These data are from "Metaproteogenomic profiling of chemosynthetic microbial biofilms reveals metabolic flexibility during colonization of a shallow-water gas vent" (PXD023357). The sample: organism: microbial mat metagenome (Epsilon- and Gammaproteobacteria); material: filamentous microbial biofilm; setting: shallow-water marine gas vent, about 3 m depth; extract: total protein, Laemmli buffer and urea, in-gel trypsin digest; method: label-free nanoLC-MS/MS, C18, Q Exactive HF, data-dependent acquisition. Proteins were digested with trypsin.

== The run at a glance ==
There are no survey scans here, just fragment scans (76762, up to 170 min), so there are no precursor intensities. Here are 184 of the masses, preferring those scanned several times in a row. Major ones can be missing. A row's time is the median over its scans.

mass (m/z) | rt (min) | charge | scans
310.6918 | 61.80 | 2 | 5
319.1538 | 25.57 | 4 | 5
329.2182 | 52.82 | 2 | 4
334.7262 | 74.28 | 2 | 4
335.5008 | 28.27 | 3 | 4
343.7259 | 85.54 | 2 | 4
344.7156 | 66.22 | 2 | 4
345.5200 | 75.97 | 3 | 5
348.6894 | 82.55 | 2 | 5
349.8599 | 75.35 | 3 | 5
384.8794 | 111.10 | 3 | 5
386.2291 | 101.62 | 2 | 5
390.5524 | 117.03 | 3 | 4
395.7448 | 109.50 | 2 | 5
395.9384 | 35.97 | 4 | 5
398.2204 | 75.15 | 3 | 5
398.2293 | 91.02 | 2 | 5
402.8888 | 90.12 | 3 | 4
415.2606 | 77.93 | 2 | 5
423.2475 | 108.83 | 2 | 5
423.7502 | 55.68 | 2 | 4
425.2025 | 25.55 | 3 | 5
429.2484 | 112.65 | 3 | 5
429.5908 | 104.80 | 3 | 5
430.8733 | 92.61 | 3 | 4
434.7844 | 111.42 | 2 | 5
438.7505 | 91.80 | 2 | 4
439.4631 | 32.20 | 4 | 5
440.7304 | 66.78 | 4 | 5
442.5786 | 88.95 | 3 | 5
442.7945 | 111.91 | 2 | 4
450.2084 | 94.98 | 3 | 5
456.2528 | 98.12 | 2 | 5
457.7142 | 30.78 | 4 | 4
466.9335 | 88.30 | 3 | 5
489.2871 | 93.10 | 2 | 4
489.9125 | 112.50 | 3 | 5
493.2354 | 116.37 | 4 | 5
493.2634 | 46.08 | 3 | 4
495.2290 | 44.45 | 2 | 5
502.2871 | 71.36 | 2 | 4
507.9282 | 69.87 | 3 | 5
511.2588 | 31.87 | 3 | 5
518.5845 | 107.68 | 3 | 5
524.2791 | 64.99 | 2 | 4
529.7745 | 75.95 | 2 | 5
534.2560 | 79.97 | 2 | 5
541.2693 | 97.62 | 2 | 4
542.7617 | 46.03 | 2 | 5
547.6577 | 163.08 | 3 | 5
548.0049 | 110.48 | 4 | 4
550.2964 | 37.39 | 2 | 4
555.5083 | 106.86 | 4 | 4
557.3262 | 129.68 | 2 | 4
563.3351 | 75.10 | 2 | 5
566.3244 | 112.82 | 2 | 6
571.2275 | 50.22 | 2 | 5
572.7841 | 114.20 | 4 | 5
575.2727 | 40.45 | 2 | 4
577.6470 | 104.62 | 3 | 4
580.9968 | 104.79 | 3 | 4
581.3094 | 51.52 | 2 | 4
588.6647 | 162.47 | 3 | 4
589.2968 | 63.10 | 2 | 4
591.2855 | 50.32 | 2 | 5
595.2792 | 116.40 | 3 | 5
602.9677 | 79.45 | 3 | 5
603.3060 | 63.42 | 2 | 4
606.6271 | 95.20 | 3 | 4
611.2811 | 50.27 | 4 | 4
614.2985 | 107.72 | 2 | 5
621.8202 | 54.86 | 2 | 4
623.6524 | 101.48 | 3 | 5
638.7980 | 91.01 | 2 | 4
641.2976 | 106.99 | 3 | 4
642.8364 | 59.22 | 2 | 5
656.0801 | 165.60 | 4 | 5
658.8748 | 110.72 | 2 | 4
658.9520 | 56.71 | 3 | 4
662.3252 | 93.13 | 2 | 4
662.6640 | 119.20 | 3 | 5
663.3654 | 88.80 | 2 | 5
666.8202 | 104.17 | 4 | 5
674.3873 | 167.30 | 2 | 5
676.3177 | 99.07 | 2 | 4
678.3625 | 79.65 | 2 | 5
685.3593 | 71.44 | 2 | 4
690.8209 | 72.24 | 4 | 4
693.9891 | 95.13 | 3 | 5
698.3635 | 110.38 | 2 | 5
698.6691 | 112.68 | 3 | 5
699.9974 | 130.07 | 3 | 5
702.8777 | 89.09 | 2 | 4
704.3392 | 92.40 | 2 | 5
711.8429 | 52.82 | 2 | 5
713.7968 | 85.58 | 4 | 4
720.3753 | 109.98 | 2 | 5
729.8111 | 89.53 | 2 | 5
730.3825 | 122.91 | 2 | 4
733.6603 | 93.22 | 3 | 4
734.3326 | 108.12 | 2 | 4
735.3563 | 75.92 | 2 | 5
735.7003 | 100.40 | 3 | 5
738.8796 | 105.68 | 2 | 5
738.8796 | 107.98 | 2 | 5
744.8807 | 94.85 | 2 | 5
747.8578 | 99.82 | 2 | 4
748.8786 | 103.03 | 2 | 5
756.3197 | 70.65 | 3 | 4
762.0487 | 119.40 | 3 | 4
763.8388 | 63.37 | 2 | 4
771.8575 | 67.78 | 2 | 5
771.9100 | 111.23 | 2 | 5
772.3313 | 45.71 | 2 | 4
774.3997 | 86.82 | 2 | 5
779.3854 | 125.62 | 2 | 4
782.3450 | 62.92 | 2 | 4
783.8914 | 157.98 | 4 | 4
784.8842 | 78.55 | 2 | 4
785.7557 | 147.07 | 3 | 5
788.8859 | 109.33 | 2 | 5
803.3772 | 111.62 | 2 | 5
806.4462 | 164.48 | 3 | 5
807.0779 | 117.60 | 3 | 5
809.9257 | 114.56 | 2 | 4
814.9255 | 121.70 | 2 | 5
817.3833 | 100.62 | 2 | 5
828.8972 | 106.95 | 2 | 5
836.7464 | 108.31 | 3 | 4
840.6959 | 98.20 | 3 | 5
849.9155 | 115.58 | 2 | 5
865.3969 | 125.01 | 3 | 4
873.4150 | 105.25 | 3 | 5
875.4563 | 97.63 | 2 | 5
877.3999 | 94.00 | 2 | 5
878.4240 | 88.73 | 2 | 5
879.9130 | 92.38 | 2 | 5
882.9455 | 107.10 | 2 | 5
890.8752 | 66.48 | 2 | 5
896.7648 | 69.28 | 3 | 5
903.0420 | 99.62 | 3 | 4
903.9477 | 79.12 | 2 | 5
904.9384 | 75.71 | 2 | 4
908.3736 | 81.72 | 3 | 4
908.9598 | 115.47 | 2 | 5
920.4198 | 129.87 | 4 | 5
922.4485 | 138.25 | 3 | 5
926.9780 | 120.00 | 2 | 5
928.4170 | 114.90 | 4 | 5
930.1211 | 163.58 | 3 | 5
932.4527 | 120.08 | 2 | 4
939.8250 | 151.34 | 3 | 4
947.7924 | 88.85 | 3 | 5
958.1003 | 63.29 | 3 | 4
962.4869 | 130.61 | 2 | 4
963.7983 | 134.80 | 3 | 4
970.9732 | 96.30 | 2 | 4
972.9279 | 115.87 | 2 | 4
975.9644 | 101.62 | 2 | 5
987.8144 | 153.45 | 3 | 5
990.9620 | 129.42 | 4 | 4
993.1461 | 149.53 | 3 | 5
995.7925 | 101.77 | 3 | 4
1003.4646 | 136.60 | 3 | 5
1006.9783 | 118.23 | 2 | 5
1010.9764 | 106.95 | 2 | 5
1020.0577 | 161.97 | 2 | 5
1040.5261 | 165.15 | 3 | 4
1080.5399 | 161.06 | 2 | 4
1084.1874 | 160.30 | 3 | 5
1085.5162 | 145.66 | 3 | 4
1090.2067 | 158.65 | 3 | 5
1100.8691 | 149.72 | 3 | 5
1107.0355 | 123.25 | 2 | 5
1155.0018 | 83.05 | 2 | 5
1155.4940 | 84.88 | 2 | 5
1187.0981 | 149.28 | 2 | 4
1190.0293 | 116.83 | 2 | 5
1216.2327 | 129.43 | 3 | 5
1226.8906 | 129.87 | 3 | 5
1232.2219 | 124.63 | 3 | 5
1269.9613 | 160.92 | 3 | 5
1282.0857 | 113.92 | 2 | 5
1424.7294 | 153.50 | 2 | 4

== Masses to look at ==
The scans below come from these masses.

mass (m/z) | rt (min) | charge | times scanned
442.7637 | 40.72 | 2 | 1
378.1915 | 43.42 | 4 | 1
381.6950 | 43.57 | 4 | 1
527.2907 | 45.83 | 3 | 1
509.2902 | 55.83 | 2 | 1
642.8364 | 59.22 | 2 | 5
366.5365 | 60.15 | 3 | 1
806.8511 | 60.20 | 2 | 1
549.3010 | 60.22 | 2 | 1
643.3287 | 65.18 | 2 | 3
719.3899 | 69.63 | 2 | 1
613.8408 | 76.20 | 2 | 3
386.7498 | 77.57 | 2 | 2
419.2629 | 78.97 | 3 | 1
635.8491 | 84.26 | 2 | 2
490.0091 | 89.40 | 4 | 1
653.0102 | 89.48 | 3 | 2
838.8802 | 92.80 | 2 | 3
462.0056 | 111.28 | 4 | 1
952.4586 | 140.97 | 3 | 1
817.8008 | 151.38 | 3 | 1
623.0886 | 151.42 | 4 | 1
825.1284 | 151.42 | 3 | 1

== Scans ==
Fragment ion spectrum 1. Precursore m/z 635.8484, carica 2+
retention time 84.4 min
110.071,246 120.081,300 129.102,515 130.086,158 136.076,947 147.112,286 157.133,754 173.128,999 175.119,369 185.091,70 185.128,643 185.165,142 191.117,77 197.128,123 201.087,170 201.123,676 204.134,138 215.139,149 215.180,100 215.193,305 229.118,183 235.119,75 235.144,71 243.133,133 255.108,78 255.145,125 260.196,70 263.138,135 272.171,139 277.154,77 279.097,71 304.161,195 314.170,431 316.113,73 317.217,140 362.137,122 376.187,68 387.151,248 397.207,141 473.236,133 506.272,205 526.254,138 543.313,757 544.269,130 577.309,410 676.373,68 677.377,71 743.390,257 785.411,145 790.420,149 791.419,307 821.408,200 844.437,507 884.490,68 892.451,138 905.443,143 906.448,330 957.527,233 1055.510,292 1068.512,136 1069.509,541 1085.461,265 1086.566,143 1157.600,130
Proposed sequence: IAEITAEPEIGK
How sure: high, 99%
Marked peaks: 129.102: y1-H2O | 130.086: y1-NH3 | 147.112: y1 | 157.133: a2 | 185.128: b2 | 204.134: y2 | 314.170: b3 | 317.217: y3 | 397.207: internal PEIG | 543.313: y5 | 743.390: y7 | 844.437: y8 | 957.527: y9 | 1086.566: y10 | 1157.600: y11

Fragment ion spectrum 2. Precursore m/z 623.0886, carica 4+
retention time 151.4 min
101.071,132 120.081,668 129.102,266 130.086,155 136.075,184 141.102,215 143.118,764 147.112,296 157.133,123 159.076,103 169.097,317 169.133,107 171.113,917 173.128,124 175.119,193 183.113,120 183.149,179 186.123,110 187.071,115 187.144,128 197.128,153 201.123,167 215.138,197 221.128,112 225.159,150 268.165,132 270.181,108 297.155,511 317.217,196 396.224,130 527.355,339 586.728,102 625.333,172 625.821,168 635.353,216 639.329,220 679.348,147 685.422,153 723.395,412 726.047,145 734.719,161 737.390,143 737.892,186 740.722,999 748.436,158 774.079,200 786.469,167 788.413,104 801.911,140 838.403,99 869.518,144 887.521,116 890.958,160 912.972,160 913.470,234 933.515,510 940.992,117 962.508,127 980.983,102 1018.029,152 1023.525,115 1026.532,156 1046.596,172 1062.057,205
Proposed sequence: VAVPGQVTNFLIPVETTGTPIGLK with a calcium ion in place of two protons (+37.947 Da); the site is not settled
How sure: low, 40%
Marked peaks: 101.071: immonium Q | 120.081: immonium F | 129.102: y1-H2O | 130.086: y1-NH3 | 143.118: a2 | 147.112: y1 | 171.113: b2 | 268.165: internal AVP | 270.181: b3 | 317.217: y3 | 527.355: y5 | 625.821: y12(2+) | 685.422: y7 | 786.469: y8 | 887.521: y9 | 1062.057: y20(2+)

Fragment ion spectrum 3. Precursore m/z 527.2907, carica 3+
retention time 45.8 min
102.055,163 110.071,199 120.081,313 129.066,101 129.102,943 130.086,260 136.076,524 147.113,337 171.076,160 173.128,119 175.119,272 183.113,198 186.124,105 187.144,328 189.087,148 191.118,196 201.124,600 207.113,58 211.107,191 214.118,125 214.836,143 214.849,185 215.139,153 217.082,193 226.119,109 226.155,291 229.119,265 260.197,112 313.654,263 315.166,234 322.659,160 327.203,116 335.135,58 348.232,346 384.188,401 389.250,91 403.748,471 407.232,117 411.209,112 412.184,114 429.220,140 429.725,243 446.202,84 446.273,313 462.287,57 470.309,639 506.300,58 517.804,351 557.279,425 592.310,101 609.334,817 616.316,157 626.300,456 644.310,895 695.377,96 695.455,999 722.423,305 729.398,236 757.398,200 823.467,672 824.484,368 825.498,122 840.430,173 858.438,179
Proposed sequence: RNASQSITIYGNKK
How sure: high, 99%
Marked peaks: 129.102: y1-H2O | 130.086: y1-NH3 | 136.076: immonium Y | 147.113: y1 | 313.654: b6-H2O(2+) | 322.659: b6(2+) | 335.135: internal YGN | 389.250: y3 | 411.209: b4-H2O | 429.220: b4 | 429.725: b8(2+) | 446.273: y4 | 557.279: b5 | 592.310: y5-NH3 | 609.334: y5 | 616.316: a6 | 626.300: b6-H2O | 644.310: b6 | 722.423: y6 | 729.398: a7 | 757.398: b7 | 823.467: y7 | 840.430: b8-H2O | 858.438: b8

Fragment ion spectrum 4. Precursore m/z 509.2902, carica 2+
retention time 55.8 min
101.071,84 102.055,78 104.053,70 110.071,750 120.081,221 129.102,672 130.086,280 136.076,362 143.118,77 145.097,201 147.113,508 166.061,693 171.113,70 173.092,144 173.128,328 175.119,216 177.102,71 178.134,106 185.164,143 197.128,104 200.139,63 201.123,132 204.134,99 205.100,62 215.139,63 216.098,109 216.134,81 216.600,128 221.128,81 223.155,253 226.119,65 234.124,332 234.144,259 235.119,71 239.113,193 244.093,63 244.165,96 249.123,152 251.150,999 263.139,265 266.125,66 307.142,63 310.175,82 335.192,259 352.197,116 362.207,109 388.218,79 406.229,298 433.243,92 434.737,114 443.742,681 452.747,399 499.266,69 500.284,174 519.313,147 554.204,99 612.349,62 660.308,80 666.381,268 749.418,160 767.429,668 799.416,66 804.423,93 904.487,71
Proposed sequence: IHTFIATSK
How sure: high, 99%
Marked peaks: 110.071: immonium H | 120.081: immonium F | 129.102: y1-H2O | 130.086: y1-NH3 | 145.097: internal AT-CO | 147.113: y1 | 173.092: internal AT | 216.134: y2-H2O | 221.128: internal TF-CO | 223.155: a2 | 234.144: y2 | 239.113: internal HT | 249.123: internal TF | 251.150: b2 | 335.192: y3 | 352.197: b3 | 362.207: internal TFI | 388.218: y4-H2O | 406.229: y4 | 433.243: internal TFIA | 443.742: y8-H2O(2+) | 452.747: y8(2+) | 499.266: b4 | 500.284: precursor-H2O(2+) | 519.313: y5 | 612.349: b5 | 666.381: y6 | 749.418: y7-H2O | 767.429: y7 | 904.487: y8

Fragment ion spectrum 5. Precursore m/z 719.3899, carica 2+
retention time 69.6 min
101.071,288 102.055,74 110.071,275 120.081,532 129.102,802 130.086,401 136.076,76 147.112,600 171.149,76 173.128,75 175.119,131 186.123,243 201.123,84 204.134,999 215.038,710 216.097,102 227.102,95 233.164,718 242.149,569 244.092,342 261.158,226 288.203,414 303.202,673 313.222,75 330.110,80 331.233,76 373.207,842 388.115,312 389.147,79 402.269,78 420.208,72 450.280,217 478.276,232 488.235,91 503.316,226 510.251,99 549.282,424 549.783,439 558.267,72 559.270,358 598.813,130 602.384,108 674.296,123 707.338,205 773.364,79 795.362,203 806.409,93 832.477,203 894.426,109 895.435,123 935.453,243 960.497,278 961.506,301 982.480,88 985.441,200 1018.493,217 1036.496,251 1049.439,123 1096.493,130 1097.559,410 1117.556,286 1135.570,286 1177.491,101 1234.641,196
Proposed sequence: AGLVHNDVETVVGK
How sure: high, 99%
Marked peaks: 101.071: a2 | 102.055: immonium E | 110.071: immonium H | 129.102: y1-H2O | 130.086: y1-NH3 | 147.112: y1 | 173.128: internal TV-CO | 186.123: y2-H2O | 201.123: internal TV | 204.134: y2 | 242.149: b3 | 303.202: y3 | 402.269: y4 | 450.280: a5 | 478.276: b5 | 503.316: y5 | 549.282: y10(2+) | 549.783: y10(2+) 13C | 598.813: y11(2+) | 707.338: b7 | 806.409: b8 | 935.453: b9 | 960.497: y9 | 961.506: y9 13C | 1018.493: b10-H2O | 1036.496: b10 | 1097.559: y10 | 1117.556: b11-H2O | 1135.570: b11 | 1234.641: b12

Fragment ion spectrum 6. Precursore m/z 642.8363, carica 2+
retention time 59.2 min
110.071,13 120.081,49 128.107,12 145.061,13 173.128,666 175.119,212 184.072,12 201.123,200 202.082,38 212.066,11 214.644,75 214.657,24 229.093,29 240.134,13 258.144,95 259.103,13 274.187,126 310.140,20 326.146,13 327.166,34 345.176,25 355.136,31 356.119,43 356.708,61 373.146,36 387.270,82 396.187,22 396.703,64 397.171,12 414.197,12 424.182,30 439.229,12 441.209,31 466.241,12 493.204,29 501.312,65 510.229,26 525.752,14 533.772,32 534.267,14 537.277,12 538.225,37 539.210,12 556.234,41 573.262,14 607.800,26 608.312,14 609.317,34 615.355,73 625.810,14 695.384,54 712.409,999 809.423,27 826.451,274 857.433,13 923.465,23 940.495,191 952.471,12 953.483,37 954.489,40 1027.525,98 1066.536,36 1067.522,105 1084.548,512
Proposed sequence: SLGSNNPNNLVR
How sure: medium, 80%
Alternatives: SIGSNNPNNLVR, very low, 20%
The I/L forms fit the peaks equally well.
Marked peaks (top candidate): 145.061: internal GS | 173.128: a2 | 175.119: y1 | 184.072: internal SN-H2O | 201.123: b2 | 202.082: internal SN | 229.093: internal NN | 240.134: b3-H2O | 258.144: b3 | 259.103: internal GSN | 274.187: y2 | 326.146: internal NNP | 327.166: b4-H2O | 345.176: b4 | 356.708: y6(2+) | 373.146: internal GSNN | 387.270: y3 | 439.229: internal PNNL | 441.209: b5-H2O | 501.312: y4 | 533.772: y10-H2O(2+) | 534.267: y10-NH3(2+) | 556.234: b6-NH3 | 573.262: b6 | 615.355: y5 | 695.384: y6-NH3 | 712.409: y6 | 809.423: y7-NH3 | 826.451: y7 | 923.465: y8-NH3 | 940.495: y8 | 1027.525: y9 | 1066.536: y10-H2O | 1067.522: y10-NH3 | 1084.548: y10

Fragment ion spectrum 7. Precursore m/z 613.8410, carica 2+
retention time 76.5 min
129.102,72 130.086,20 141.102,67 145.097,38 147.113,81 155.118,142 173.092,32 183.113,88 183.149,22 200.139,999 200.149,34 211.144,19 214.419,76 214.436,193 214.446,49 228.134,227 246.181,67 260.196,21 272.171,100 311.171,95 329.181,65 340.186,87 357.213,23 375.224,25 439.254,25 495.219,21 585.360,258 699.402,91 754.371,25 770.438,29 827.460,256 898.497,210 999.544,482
Proposed sequence: NITAGANPIEVK
How sure: high, 99%
Marked peaks: 129.102: y1-H2O | 130.086: y1-NH3 | 145.097: internal TA-CO | 147.113: y1 | 173.092: internal TA | 183.149: internal PI-CO | 200.139: a2 | 211.144: internal PI | 228.134: b2 | 246.181: y2 | 311.171: b3-H2O | 329.181: b3 | 340.186: internal PIE | 357.213: y3-H2O | 375.224: y3 | 439.254: internal PIEV | 585.360: y5 | 699.402: y6 | 770.438: y7 | 827.460: y8 | 898.497: y9 | 999.544: y10

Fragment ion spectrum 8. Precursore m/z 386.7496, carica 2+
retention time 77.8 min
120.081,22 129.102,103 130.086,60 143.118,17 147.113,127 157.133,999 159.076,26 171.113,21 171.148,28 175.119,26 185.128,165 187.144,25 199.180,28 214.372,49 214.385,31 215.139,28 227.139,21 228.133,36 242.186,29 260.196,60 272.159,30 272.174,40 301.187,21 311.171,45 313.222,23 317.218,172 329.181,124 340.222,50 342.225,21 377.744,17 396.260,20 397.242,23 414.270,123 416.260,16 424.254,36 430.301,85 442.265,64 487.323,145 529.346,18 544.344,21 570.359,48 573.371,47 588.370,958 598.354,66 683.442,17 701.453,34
Proposed sequence: AITGLGLK
How sure: high, 98%
Marked peaks: 129.102: y1-H2O | 130.086: y1-NH3 | 143.118: internal GL-CO | 147.113: y1 | 157.133: a2 | 159.076: internal TG | 171.113: internal GL | 185.128: b2 | 187.144: internal IT-CO | 215.139: internal IT | 228.133: internal GLG | 242.186: y2-H2O | 260.196: y2 | 272.159: internal ITG | 317.218: y3 | 329.181: internal TGLG | 342.225: y7-H2O(2+) | 377.744: precursor-H2O(2+) | 430.301: y4 | 487.323: y5 | 570.359: y6-H2O | 588.370: y6 | 683.442: y7-H2O | 701.453: y7

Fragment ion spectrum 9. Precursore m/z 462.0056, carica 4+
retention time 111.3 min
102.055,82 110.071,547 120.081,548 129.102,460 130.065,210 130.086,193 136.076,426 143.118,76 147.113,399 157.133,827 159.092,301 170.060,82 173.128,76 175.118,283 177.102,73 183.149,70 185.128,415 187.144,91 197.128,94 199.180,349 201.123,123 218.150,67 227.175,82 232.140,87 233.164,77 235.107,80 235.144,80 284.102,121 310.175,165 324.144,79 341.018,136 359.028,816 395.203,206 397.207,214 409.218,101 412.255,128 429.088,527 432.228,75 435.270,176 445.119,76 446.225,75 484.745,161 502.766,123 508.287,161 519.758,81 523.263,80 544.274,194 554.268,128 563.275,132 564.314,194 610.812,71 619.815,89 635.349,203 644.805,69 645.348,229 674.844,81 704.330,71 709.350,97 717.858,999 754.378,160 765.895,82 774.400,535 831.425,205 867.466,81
Proposed sequence: IAIITNRPDGLHFSYK
How sure: low, 45%
Alternatives: IAIITNRPDGIHFSYK, low, 45%
The I/L forms fit the peaks equally well.
Marked peaks (top candidate): 110.071: immonium H | 120.081: immonium F | 129.102: y1-H2O | 130.086: y1-NH3 | 136.076: immonium Y | 147.113: y1 | 157.133: a2 | 185.128: b2 | 199.180: internal II-CO | 227.175: internal II | 235.107: internal FS | 310.175: y2 | 397.207: y3 | 523.263: y9-H2O(2+) | 544.274: y4 | 709.350: y12-NH3(2+) | 717.858: y12(2+) | 774.400: y13(2+)

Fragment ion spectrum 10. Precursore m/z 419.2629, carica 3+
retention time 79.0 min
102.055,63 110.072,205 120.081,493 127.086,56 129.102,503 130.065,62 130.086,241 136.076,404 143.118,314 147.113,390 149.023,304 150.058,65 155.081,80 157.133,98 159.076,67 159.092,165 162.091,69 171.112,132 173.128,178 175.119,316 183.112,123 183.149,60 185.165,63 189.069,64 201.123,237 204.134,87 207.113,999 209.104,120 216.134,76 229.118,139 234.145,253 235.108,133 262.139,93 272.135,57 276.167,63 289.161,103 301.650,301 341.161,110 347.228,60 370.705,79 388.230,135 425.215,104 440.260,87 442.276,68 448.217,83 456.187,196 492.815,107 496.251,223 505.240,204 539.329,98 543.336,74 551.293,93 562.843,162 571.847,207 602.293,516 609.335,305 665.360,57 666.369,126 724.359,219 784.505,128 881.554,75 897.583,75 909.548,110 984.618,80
Proposed sequence: LGTSIARPLISK
How sure: high, 99%
Marked peaks: 129.102: y1-H2O | 130.086: y1-NH3 | 143.118: a2 | 147.113: y1 | 171.112: b2 | 216.134: y2-H2O | 234.145: y2 | 347.228: y3 | 492.815: y9(2+) | 543.336: y10(2+) | 562.843: y11-H2O(2+) | 571.847: y11(2+) | 784.505: y7 | 881.554: a9 | 897.583: y8 | 909.548: b9 | 984.618: y9

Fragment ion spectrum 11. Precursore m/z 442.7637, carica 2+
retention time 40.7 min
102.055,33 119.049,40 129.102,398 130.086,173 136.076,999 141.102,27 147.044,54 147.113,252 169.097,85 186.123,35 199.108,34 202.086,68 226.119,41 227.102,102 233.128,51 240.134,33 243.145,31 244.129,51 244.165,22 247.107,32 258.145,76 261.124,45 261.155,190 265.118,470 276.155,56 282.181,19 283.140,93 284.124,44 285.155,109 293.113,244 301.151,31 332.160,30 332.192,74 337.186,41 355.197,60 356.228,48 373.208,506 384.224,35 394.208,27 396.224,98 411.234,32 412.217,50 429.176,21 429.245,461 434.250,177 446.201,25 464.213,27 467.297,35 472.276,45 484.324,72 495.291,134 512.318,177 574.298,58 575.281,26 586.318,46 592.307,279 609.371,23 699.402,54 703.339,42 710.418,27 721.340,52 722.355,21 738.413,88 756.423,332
Proposed sequence: KGLNVPEK
How sure: high, 99%
Marked peaks: 102.055: immonium E | 129.102: y1-H2O | 130.086: y1-NH3 | 147.113: y1 | 169.097: b2-NH3 | 186.123: b2 | 258.145: y2-H2O | 276.155: y2 | 282.181: b3-NH3 | 285.155: internal GLN | 355.197: y3-H2O | 373.208: y3 | 384.224: internal GLNV | 396.224: b4-NH3 | 434.250: precursor-NH3(2+) | 472.276: y4 | 484.324: a5 | 495.291: b5-NH3 | 512.318: b5 | 586.318: y5 | 609.371: b6 | 699.402: y6 | 710.418: a7 | 738.413: b7 | 756.423: y7

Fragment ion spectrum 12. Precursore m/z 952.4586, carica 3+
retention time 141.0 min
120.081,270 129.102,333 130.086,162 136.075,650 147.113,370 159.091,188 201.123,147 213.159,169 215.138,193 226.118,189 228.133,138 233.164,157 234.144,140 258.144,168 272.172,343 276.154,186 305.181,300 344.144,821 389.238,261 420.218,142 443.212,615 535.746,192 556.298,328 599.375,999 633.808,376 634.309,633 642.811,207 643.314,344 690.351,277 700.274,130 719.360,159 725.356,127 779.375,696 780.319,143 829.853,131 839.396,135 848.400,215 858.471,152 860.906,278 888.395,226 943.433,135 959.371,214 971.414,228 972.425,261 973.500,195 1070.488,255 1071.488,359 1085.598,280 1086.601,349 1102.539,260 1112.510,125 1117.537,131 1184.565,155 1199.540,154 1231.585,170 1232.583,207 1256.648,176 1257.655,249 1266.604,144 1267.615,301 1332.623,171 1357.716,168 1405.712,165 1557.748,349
Proposed sequence: DDIVIYESTVYPGATEEDC(+57.02)VPILEK
How sure: high, 99%
Marked peaks: 129.102: y1-H2O | 130.086: y1-NH3 | 136.075: immonium Y | 147.113: y1 | 201.123: internal TV | 213.159: internal IV | 226.118: internal PGA | 258.144: y2-H2O | 276.154: y2 | 344.144: b3 | 389.238: y3 | 443.212: b4 | 556.298: b5 | 599.375: y5 | 719.360: b6 | 779.375: y14(2+) | 848.400: b7 | 858.471: y7 | 860.906: y15(2+) | 973.500: y8 | 1102.539: y9 | 1117.537: b10-H2O | 1231.585: y10 | 1232.583: y10 13C | 1332.623: y11 | 1557.748: y14

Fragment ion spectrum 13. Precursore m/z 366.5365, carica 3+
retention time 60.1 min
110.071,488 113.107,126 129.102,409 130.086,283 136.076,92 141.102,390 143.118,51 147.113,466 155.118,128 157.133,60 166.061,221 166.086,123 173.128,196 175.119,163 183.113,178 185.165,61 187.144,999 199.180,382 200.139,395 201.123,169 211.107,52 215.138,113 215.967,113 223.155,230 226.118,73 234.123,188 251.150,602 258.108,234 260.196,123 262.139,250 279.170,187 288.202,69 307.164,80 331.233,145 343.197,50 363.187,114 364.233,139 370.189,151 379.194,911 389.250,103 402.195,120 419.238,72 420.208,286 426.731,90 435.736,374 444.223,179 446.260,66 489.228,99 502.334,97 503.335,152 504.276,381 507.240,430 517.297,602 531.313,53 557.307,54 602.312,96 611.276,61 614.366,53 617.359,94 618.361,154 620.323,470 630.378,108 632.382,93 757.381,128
Proposed sequence: NLIHLSGTDK
How sure: high, 99%
Marked peaks: 110.071: immonium H | 129.102: y1-H2O | 130.086: y1-NH3 | 147.113: y1 | 200.139: a2 | 211.107: b2-NH3 | 262.139: y2 | 363.187: y3 | 364.233: internal LIH | 370.189: y7-H2O(2+) | 379.194: y7(2+) | 402.195: y4-H2O | 420.208: y4 | 426.731: y8-H2O(2+) | 435.736: y8(2+) | 489.228: y5-H2O | 507.240: y5 | 602.312: y6-H2O | 620.323: y6 | 757.381: y7

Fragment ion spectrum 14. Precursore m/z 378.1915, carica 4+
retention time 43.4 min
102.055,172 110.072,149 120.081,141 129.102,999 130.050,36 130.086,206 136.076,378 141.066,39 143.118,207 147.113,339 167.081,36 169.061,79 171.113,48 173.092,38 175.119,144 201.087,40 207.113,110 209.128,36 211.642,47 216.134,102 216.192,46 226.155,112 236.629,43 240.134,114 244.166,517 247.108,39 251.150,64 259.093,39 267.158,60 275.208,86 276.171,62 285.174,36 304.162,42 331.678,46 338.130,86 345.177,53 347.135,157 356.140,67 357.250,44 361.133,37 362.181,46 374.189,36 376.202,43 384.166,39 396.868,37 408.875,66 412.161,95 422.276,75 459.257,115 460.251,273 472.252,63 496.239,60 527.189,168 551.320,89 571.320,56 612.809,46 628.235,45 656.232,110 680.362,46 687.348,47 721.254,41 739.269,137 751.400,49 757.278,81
Proposed sequence: EGVSKEEAEEFKK
How sure: high, 99%
Marked peaks: 102.055: a1 | 120.081: immonium F | 129.102: y1-H2O | 130.086: y1-NH3 | 147.113: y1 | 169.061: b2-H2O | 211.642: y3(2+) | 267.158: y4-H2O(2+) | 275.208: y2 | 331.678: y5-H2O(2+) | 345.177: internal SKE | 376.202: y6(2+) | 408.875: y10(3+) | 422.276: y3 | 496.239: y8-H2O(2+) | 551.320: y4 | 612.809: y10(2+) | 680.362: y5 | 751.400: y6

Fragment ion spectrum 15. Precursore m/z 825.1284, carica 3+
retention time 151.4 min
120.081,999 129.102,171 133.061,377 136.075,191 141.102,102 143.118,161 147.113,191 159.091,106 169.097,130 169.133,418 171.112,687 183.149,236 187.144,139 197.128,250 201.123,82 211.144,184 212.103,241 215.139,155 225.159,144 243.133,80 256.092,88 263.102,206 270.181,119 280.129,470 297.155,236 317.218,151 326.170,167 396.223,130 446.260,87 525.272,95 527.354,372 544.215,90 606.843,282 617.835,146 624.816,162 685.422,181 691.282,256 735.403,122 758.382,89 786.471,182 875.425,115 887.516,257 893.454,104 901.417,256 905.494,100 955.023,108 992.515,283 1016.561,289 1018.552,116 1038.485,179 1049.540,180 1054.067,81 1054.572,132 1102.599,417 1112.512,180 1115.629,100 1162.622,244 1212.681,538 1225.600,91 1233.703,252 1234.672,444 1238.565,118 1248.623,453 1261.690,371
Proposed sequence: no confident match

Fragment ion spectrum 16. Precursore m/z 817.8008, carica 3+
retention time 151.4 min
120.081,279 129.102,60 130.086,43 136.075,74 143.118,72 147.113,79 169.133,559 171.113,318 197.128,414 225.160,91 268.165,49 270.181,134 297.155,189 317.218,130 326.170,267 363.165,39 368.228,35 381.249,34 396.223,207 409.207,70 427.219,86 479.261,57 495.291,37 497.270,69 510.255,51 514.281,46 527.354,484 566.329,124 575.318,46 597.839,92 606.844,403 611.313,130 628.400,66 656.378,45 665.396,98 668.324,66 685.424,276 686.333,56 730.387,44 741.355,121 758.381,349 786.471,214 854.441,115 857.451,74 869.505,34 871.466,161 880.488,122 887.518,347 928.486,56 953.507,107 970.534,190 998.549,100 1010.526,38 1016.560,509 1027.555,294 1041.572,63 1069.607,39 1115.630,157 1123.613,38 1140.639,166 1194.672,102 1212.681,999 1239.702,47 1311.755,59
Proposed sequence: VAVPGQVTNFLIPVETTGTPIGLK
How sure: high, 99%
Marked peaks: 120.081: immonium F | 129.102: y1-H2O | 130.086: y1-NH3 | 143.118: a2 | 147.113: y1 | 169.133: internal VP-CO | 171.113: b2 | 197.128: internal VP | 268.165: internal AVP | 270.181: b3 | 317.218: y3 | 326.170: internal PVE | 363.165: internal TNF | 381.249: internal PIGL | 427.219: internal PVET | 527.354: y5 | 597.839: y12-H2O(2+) | 606.844: y12(2+) | 628.400: y6 | 685.424: y7 | 786.471: y8 | 869.505: y9-H2O | 887.518: y9 | 998.549: y10-H2O | 1016.560: y10 | 1115.630: y11 | 1194.672: y12-H2O | 1212.681: y12 | 1239.702: b12

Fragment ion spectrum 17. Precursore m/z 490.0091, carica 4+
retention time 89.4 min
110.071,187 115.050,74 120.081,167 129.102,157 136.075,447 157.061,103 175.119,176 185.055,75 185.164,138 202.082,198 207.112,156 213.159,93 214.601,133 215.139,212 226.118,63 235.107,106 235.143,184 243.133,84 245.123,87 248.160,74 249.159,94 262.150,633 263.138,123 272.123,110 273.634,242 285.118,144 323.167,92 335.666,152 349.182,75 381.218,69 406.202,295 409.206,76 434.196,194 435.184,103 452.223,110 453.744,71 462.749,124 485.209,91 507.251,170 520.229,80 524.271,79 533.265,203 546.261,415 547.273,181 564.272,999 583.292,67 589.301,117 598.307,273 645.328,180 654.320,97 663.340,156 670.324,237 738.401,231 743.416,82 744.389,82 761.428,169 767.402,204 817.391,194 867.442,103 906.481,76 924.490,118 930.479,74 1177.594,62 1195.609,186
Proposed sequence: EKGHPLVYVGDVVGTGSSR
How sure: high, 99%
Marked peaks: 110.071: immonium H | 136.075: immonium Y | 175.119: y1 | 185.164: internal LV-CO | 213.159: internal LV | 235.143: internal VY-CO | 245.123: y2-NH3 | 262.150: y2 | 263.138: internal VY | 272.123: internal VGD | 273.634: y6-H2O(2+) | 323.167: b6-NH3(2+) | 349.182: y3 | 381.218: b7(2+) | 406.202: y4 | 435.184: internal YVGD | 452.223: b4 | 453.744: b8-H2O(2+) | 462.749: b8(2+) | 507.251: y5 | 546.261: y6-H2O | 564.272: y6 | 589.301: b11-H2O(2+) | 598.307: b11(2+) | 645.328: b6-NH3 | 663.340: y7 | 743.416: b7-H2O | 761.428: b7 | 767.402: b15-H2O(2+) | 906.481: b8-H2O | 924.490: b8 | 1177.594: b11-H2O | 1195.609: b11

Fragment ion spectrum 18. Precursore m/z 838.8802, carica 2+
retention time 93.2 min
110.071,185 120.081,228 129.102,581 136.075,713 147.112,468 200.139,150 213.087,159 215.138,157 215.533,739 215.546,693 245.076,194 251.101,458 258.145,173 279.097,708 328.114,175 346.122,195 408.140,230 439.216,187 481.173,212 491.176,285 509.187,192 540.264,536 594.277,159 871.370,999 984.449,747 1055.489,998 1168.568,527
Proposed sequence: YDETLALSDETYEK
How sure: high, 99%
Marked peaks: 129.102: y1-H2O | 136.075: immonium Y | 147.112: y1 | 215.138: internal TL | 245.076: internal DE | 251.101: a2 | 258.145: y2-H2O | 279.097: b2 | 328.114: internal DET-H2O | 346.122: internal DET | 408.140: b3 | 439.216: y3 | 491.176: b4-H2O | 509.187: b4 | 540.264: y4 | 871.370: y7 | 984.449: y8 | 1055.489: y9 | 1168.568: y10

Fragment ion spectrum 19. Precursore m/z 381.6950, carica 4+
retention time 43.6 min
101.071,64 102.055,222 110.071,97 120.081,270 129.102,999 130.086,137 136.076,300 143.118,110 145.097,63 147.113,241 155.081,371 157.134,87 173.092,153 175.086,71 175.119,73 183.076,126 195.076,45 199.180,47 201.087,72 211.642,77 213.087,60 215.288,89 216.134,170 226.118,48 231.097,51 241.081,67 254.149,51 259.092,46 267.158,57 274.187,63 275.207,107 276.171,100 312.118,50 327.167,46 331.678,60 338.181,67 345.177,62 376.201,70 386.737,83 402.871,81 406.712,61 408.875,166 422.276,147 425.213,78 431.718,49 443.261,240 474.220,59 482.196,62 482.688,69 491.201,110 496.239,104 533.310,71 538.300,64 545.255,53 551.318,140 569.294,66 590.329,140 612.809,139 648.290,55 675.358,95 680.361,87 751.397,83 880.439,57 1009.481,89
Compared with scan 14, the neutral mass is about 14.01 Da heavier. Recurring here: scan 14's y3, y3(2+), y4, y5, y6, y6(2+), y10(2+) and y10(3+).
Proposed sequence: E(+14.02)GVSKEEAEEFKK
How sure: fairly high, 90%
Marked peaks: 102.055: immonium E | 120.081: immonium F | 129.102: y1-H2O | 130.086: y1-NH3 | 147.113: y1 | 173.092: a2 | 183.076: b2-H2O | 201.087: b2 | 211.642: y3(2+) | 267.158: y4-H2O(2+) | 275.207: y2 | 327.167: internal SKE-H2O | 331.678: y5-H2O(2+) | 345.177: internal SKE | 376.201: y6(2+) | 408.875: y10(3+) | 422.276: y3 | 431.718: y7-H2O(2+) | 474.220: internal SKEE | 496.239: y8-H2O(2+) | 533.310: y4-H2O | 551.318: y4 | 569.294: y9(2+) | 612.809: y10(2+) | 680.361: y5 | 751.397: y6 | 880.439: y7 | 1009.481: y8

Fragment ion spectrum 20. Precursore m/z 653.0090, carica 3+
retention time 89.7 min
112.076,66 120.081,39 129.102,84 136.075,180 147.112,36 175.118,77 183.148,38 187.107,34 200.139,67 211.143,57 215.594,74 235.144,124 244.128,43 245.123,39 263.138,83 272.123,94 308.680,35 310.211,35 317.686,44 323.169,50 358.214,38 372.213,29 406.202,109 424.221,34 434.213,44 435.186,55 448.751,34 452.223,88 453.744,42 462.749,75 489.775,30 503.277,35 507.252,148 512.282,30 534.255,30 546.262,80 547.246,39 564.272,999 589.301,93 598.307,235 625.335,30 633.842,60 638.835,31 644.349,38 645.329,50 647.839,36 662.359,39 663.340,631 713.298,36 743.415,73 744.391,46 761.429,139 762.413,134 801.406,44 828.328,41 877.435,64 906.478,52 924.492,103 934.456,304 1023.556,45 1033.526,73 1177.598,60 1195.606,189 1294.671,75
The same neutral mass as scan 17, in a different charge state and at about the same time. The peaks in common include scan 17's b8(2+), b11, b11(2+), y1, y4, y5, y6 and y7.
Proposed sequence: EKGHPLVYVGDVVGTGSSR
How sure: high, 99%
Marked peaks: 136.075: immonium Y | 175.118: y1 | 183.148: internal PL-CO | 211.143: internal PL | 235.144: internal VY-CO | 245.123: y2-NH3 | 263.138: internal VY | 272.123: internal VGD | 310.211: internal PLV | 323.169: b6-NH3(2+) | 372.213: b7-H2O(2+) | 406.202: y4 | 434.213: b4-H2O | 435.186: internal YVGD | 452.223: b4 | 453.744: b8-H2O(2+) | 462.749: b8(2+) | 503.277: b9-H2O(2+) | 507.252: y5 | 512.282: b9(2+) | 546.262: y6-H2O | 547.246: y6-NH3 | 564.272: y6 | 589.301: b11-H2O(2+) | 598.307: b11(2+) | 638.835: b12-H2O(2+) | 644.349: b6-H2O | 645.329: b6-NH3 | 647.839: b12(2+) | 662.359: b6 | 663.340: y7 | 743.415: b7-H2O | 761.429: b7 | 762.413: y8 | 877.435: y9 | 906.478: b8-H2O | 924.492: b8 | 934.456: y10 | 1023.556: b9 | 1033.526: y11 | 1177.598: b11-H2O | 1195.606: b11 | 1294.671: b12

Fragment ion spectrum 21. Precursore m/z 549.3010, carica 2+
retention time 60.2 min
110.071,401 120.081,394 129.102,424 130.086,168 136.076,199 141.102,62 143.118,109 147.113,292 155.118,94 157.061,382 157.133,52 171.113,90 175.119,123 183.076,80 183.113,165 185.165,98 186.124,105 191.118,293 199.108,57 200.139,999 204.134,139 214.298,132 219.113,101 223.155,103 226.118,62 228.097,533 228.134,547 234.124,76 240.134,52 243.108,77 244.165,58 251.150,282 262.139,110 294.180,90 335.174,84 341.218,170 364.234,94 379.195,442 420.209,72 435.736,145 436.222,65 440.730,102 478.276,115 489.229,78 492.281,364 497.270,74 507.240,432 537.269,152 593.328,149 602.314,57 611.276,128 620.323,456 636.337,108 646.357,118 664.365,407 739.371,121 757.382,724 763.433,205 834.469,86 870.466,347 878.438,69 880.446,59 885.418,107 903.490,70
The same neutral mass as scan 13, in a different charge state and at about the same time. The peaks in common include that scan's y1, y2, y4, y5, y6, y7, y7(2+) and y8(2+).
Proposed sequence: NLIHLSGTDK
How sure: high, 99%
Marked peaks: 110.071: immonium H | 129.102: y1-H2O | 130.086: y1-NH3 | 147.113: y1 | 200.139: a2 | 223.155: internal IH-CO | 228.134: b2 | 251.150: internal IH | 262.139: y2 | 341.218: b3 | 364.234: internal LIH | 379.195: y7(2+) | 420.209: y4 | 435.736: y8(2+) | 478.276: b4 | 489.229: y5-H2O | 492.281: y9(2+) | 507.240: y5 | 602.314: y6-H2O | 620.323: y6 | 739.371: y7-H2O | 757.382: y7 | 870.466: y8

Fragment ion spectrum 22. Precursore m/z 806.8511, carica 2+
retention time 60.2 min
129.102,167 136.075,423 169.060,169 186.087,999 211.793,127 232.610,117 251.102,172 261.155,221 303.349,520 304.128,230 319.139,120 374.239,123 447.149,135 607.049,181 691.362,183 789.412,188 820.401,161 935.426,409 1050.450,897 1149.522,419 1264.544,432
Proposed sequence: ANYDVDN(+0.98)QTSELDK
How sure: fairly high, 85%
Marked peaks: 129.102: y1-H2O | 136.075: immonium Y | 169.060: b2-NH3 | 186.087: b2 | 447.149: b4-NH3 | 820.401: y7 | 935.426: y8 | 1050.450: y9 | 1149.522: y10 | 1264.544: y11

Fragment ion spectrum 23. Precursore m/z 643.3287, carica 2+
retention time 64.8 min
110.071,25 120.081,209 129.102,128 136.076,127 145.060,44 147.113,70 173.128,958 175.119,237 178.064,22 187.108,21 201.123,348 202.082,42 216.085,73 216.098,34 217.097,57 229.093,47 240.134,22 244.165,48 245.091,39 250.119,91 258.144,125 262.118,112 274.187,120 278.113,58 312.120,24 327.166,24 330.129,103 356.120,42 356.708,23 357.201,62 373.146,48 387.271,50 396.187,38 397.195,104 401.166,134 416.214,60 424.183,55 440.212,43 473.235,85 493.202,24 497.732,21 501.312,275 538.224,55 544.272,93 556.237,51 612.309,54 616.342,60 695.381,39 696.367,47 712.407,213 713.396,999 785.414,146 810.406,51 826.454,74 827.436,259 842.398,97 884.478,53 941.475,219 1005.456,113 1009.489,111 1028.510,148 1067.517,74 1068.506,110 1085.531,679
Proposed sequence: SLGSNNPN(+0.98)NLVR
How sure: high, 99%
Marked peaks: 145.060: internal GS | 173.128: a2 | 175.119: y1 | 201.123: b2 | 202.082: internal SN | 229.093: internal NN | 240.134: b3-H2O | 258.144: b3 | 274.187: y2 | 327.166: b4-H2O | 357.201: y6(2+) | 373.146: internal GSNN | 387.271: y3 | 440.212: internal PN(+0.98)NL | 501.312: y4 | 556.237: b6-NH3 | 616.342: y5 | 696.367: y6-NH3 | 713.396: y6 | 810.406: y7-NH3 | 827.436: y7 | 941.475: y8 | 1028.510: y9 | 1067.517: y10-H2O | 1068.506: y10-NH3 | 1085.531: y10

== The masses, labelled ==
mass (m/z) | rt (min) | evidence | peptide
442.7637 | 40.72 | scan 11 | KGLNVPEK
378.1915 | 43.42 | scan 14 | EGVSKEEAEEFKK
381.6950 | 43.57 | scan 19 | E(+14.02)GVSKEEAEEFKK
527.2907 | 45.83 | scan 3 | RNASQSITIYGNKK
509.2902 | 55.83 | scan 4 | IHTFIATSK
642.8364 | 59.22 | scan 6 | SLGSNNPNNLVR (I or L uncertain)
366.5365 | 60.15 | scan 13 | NLIHLSGTDK
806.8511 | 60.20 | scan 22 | ANYDVDN(+0.98)QTSELDK
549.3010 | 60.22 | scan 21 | NLIHLSGTDK
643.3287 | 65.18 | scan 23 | SLGSNNPN(+0.98)NLVR
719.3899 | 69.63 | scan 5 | AGLVHNDVETVVGK
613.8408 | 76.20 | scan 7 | NITAGANPIEVK
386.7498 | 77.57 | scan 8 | AITGLGLK
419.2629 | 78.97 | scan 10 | LGTSIARPLISK
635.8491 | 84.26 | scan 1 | IAEITAEPEIGK
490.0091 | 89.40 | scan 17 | EKGHPLVYVGDVVGTGSSR
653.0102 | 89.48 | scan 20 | EKGHPLVYVGDVVGTGSSR
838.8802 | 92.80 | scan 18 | YDETLALSDETYEK
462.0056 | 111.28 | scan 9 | IAIITNRPDGLHFSYK (I or L uncertain)
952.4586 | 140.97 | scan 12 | DDIVIYESTVYPGATEEDC(+57.02)VPILEK
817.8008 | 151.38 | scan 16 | VAVPGQVTNFLIPVETTGTPIGLK
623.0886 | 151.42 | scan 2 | VAVPGQVTNFLIPVETTGTPIGLK, carrying a calcium ion in place of two protons (+37.947 Da) at an undetermined site (only a guess)
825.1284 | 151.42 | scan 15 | unknown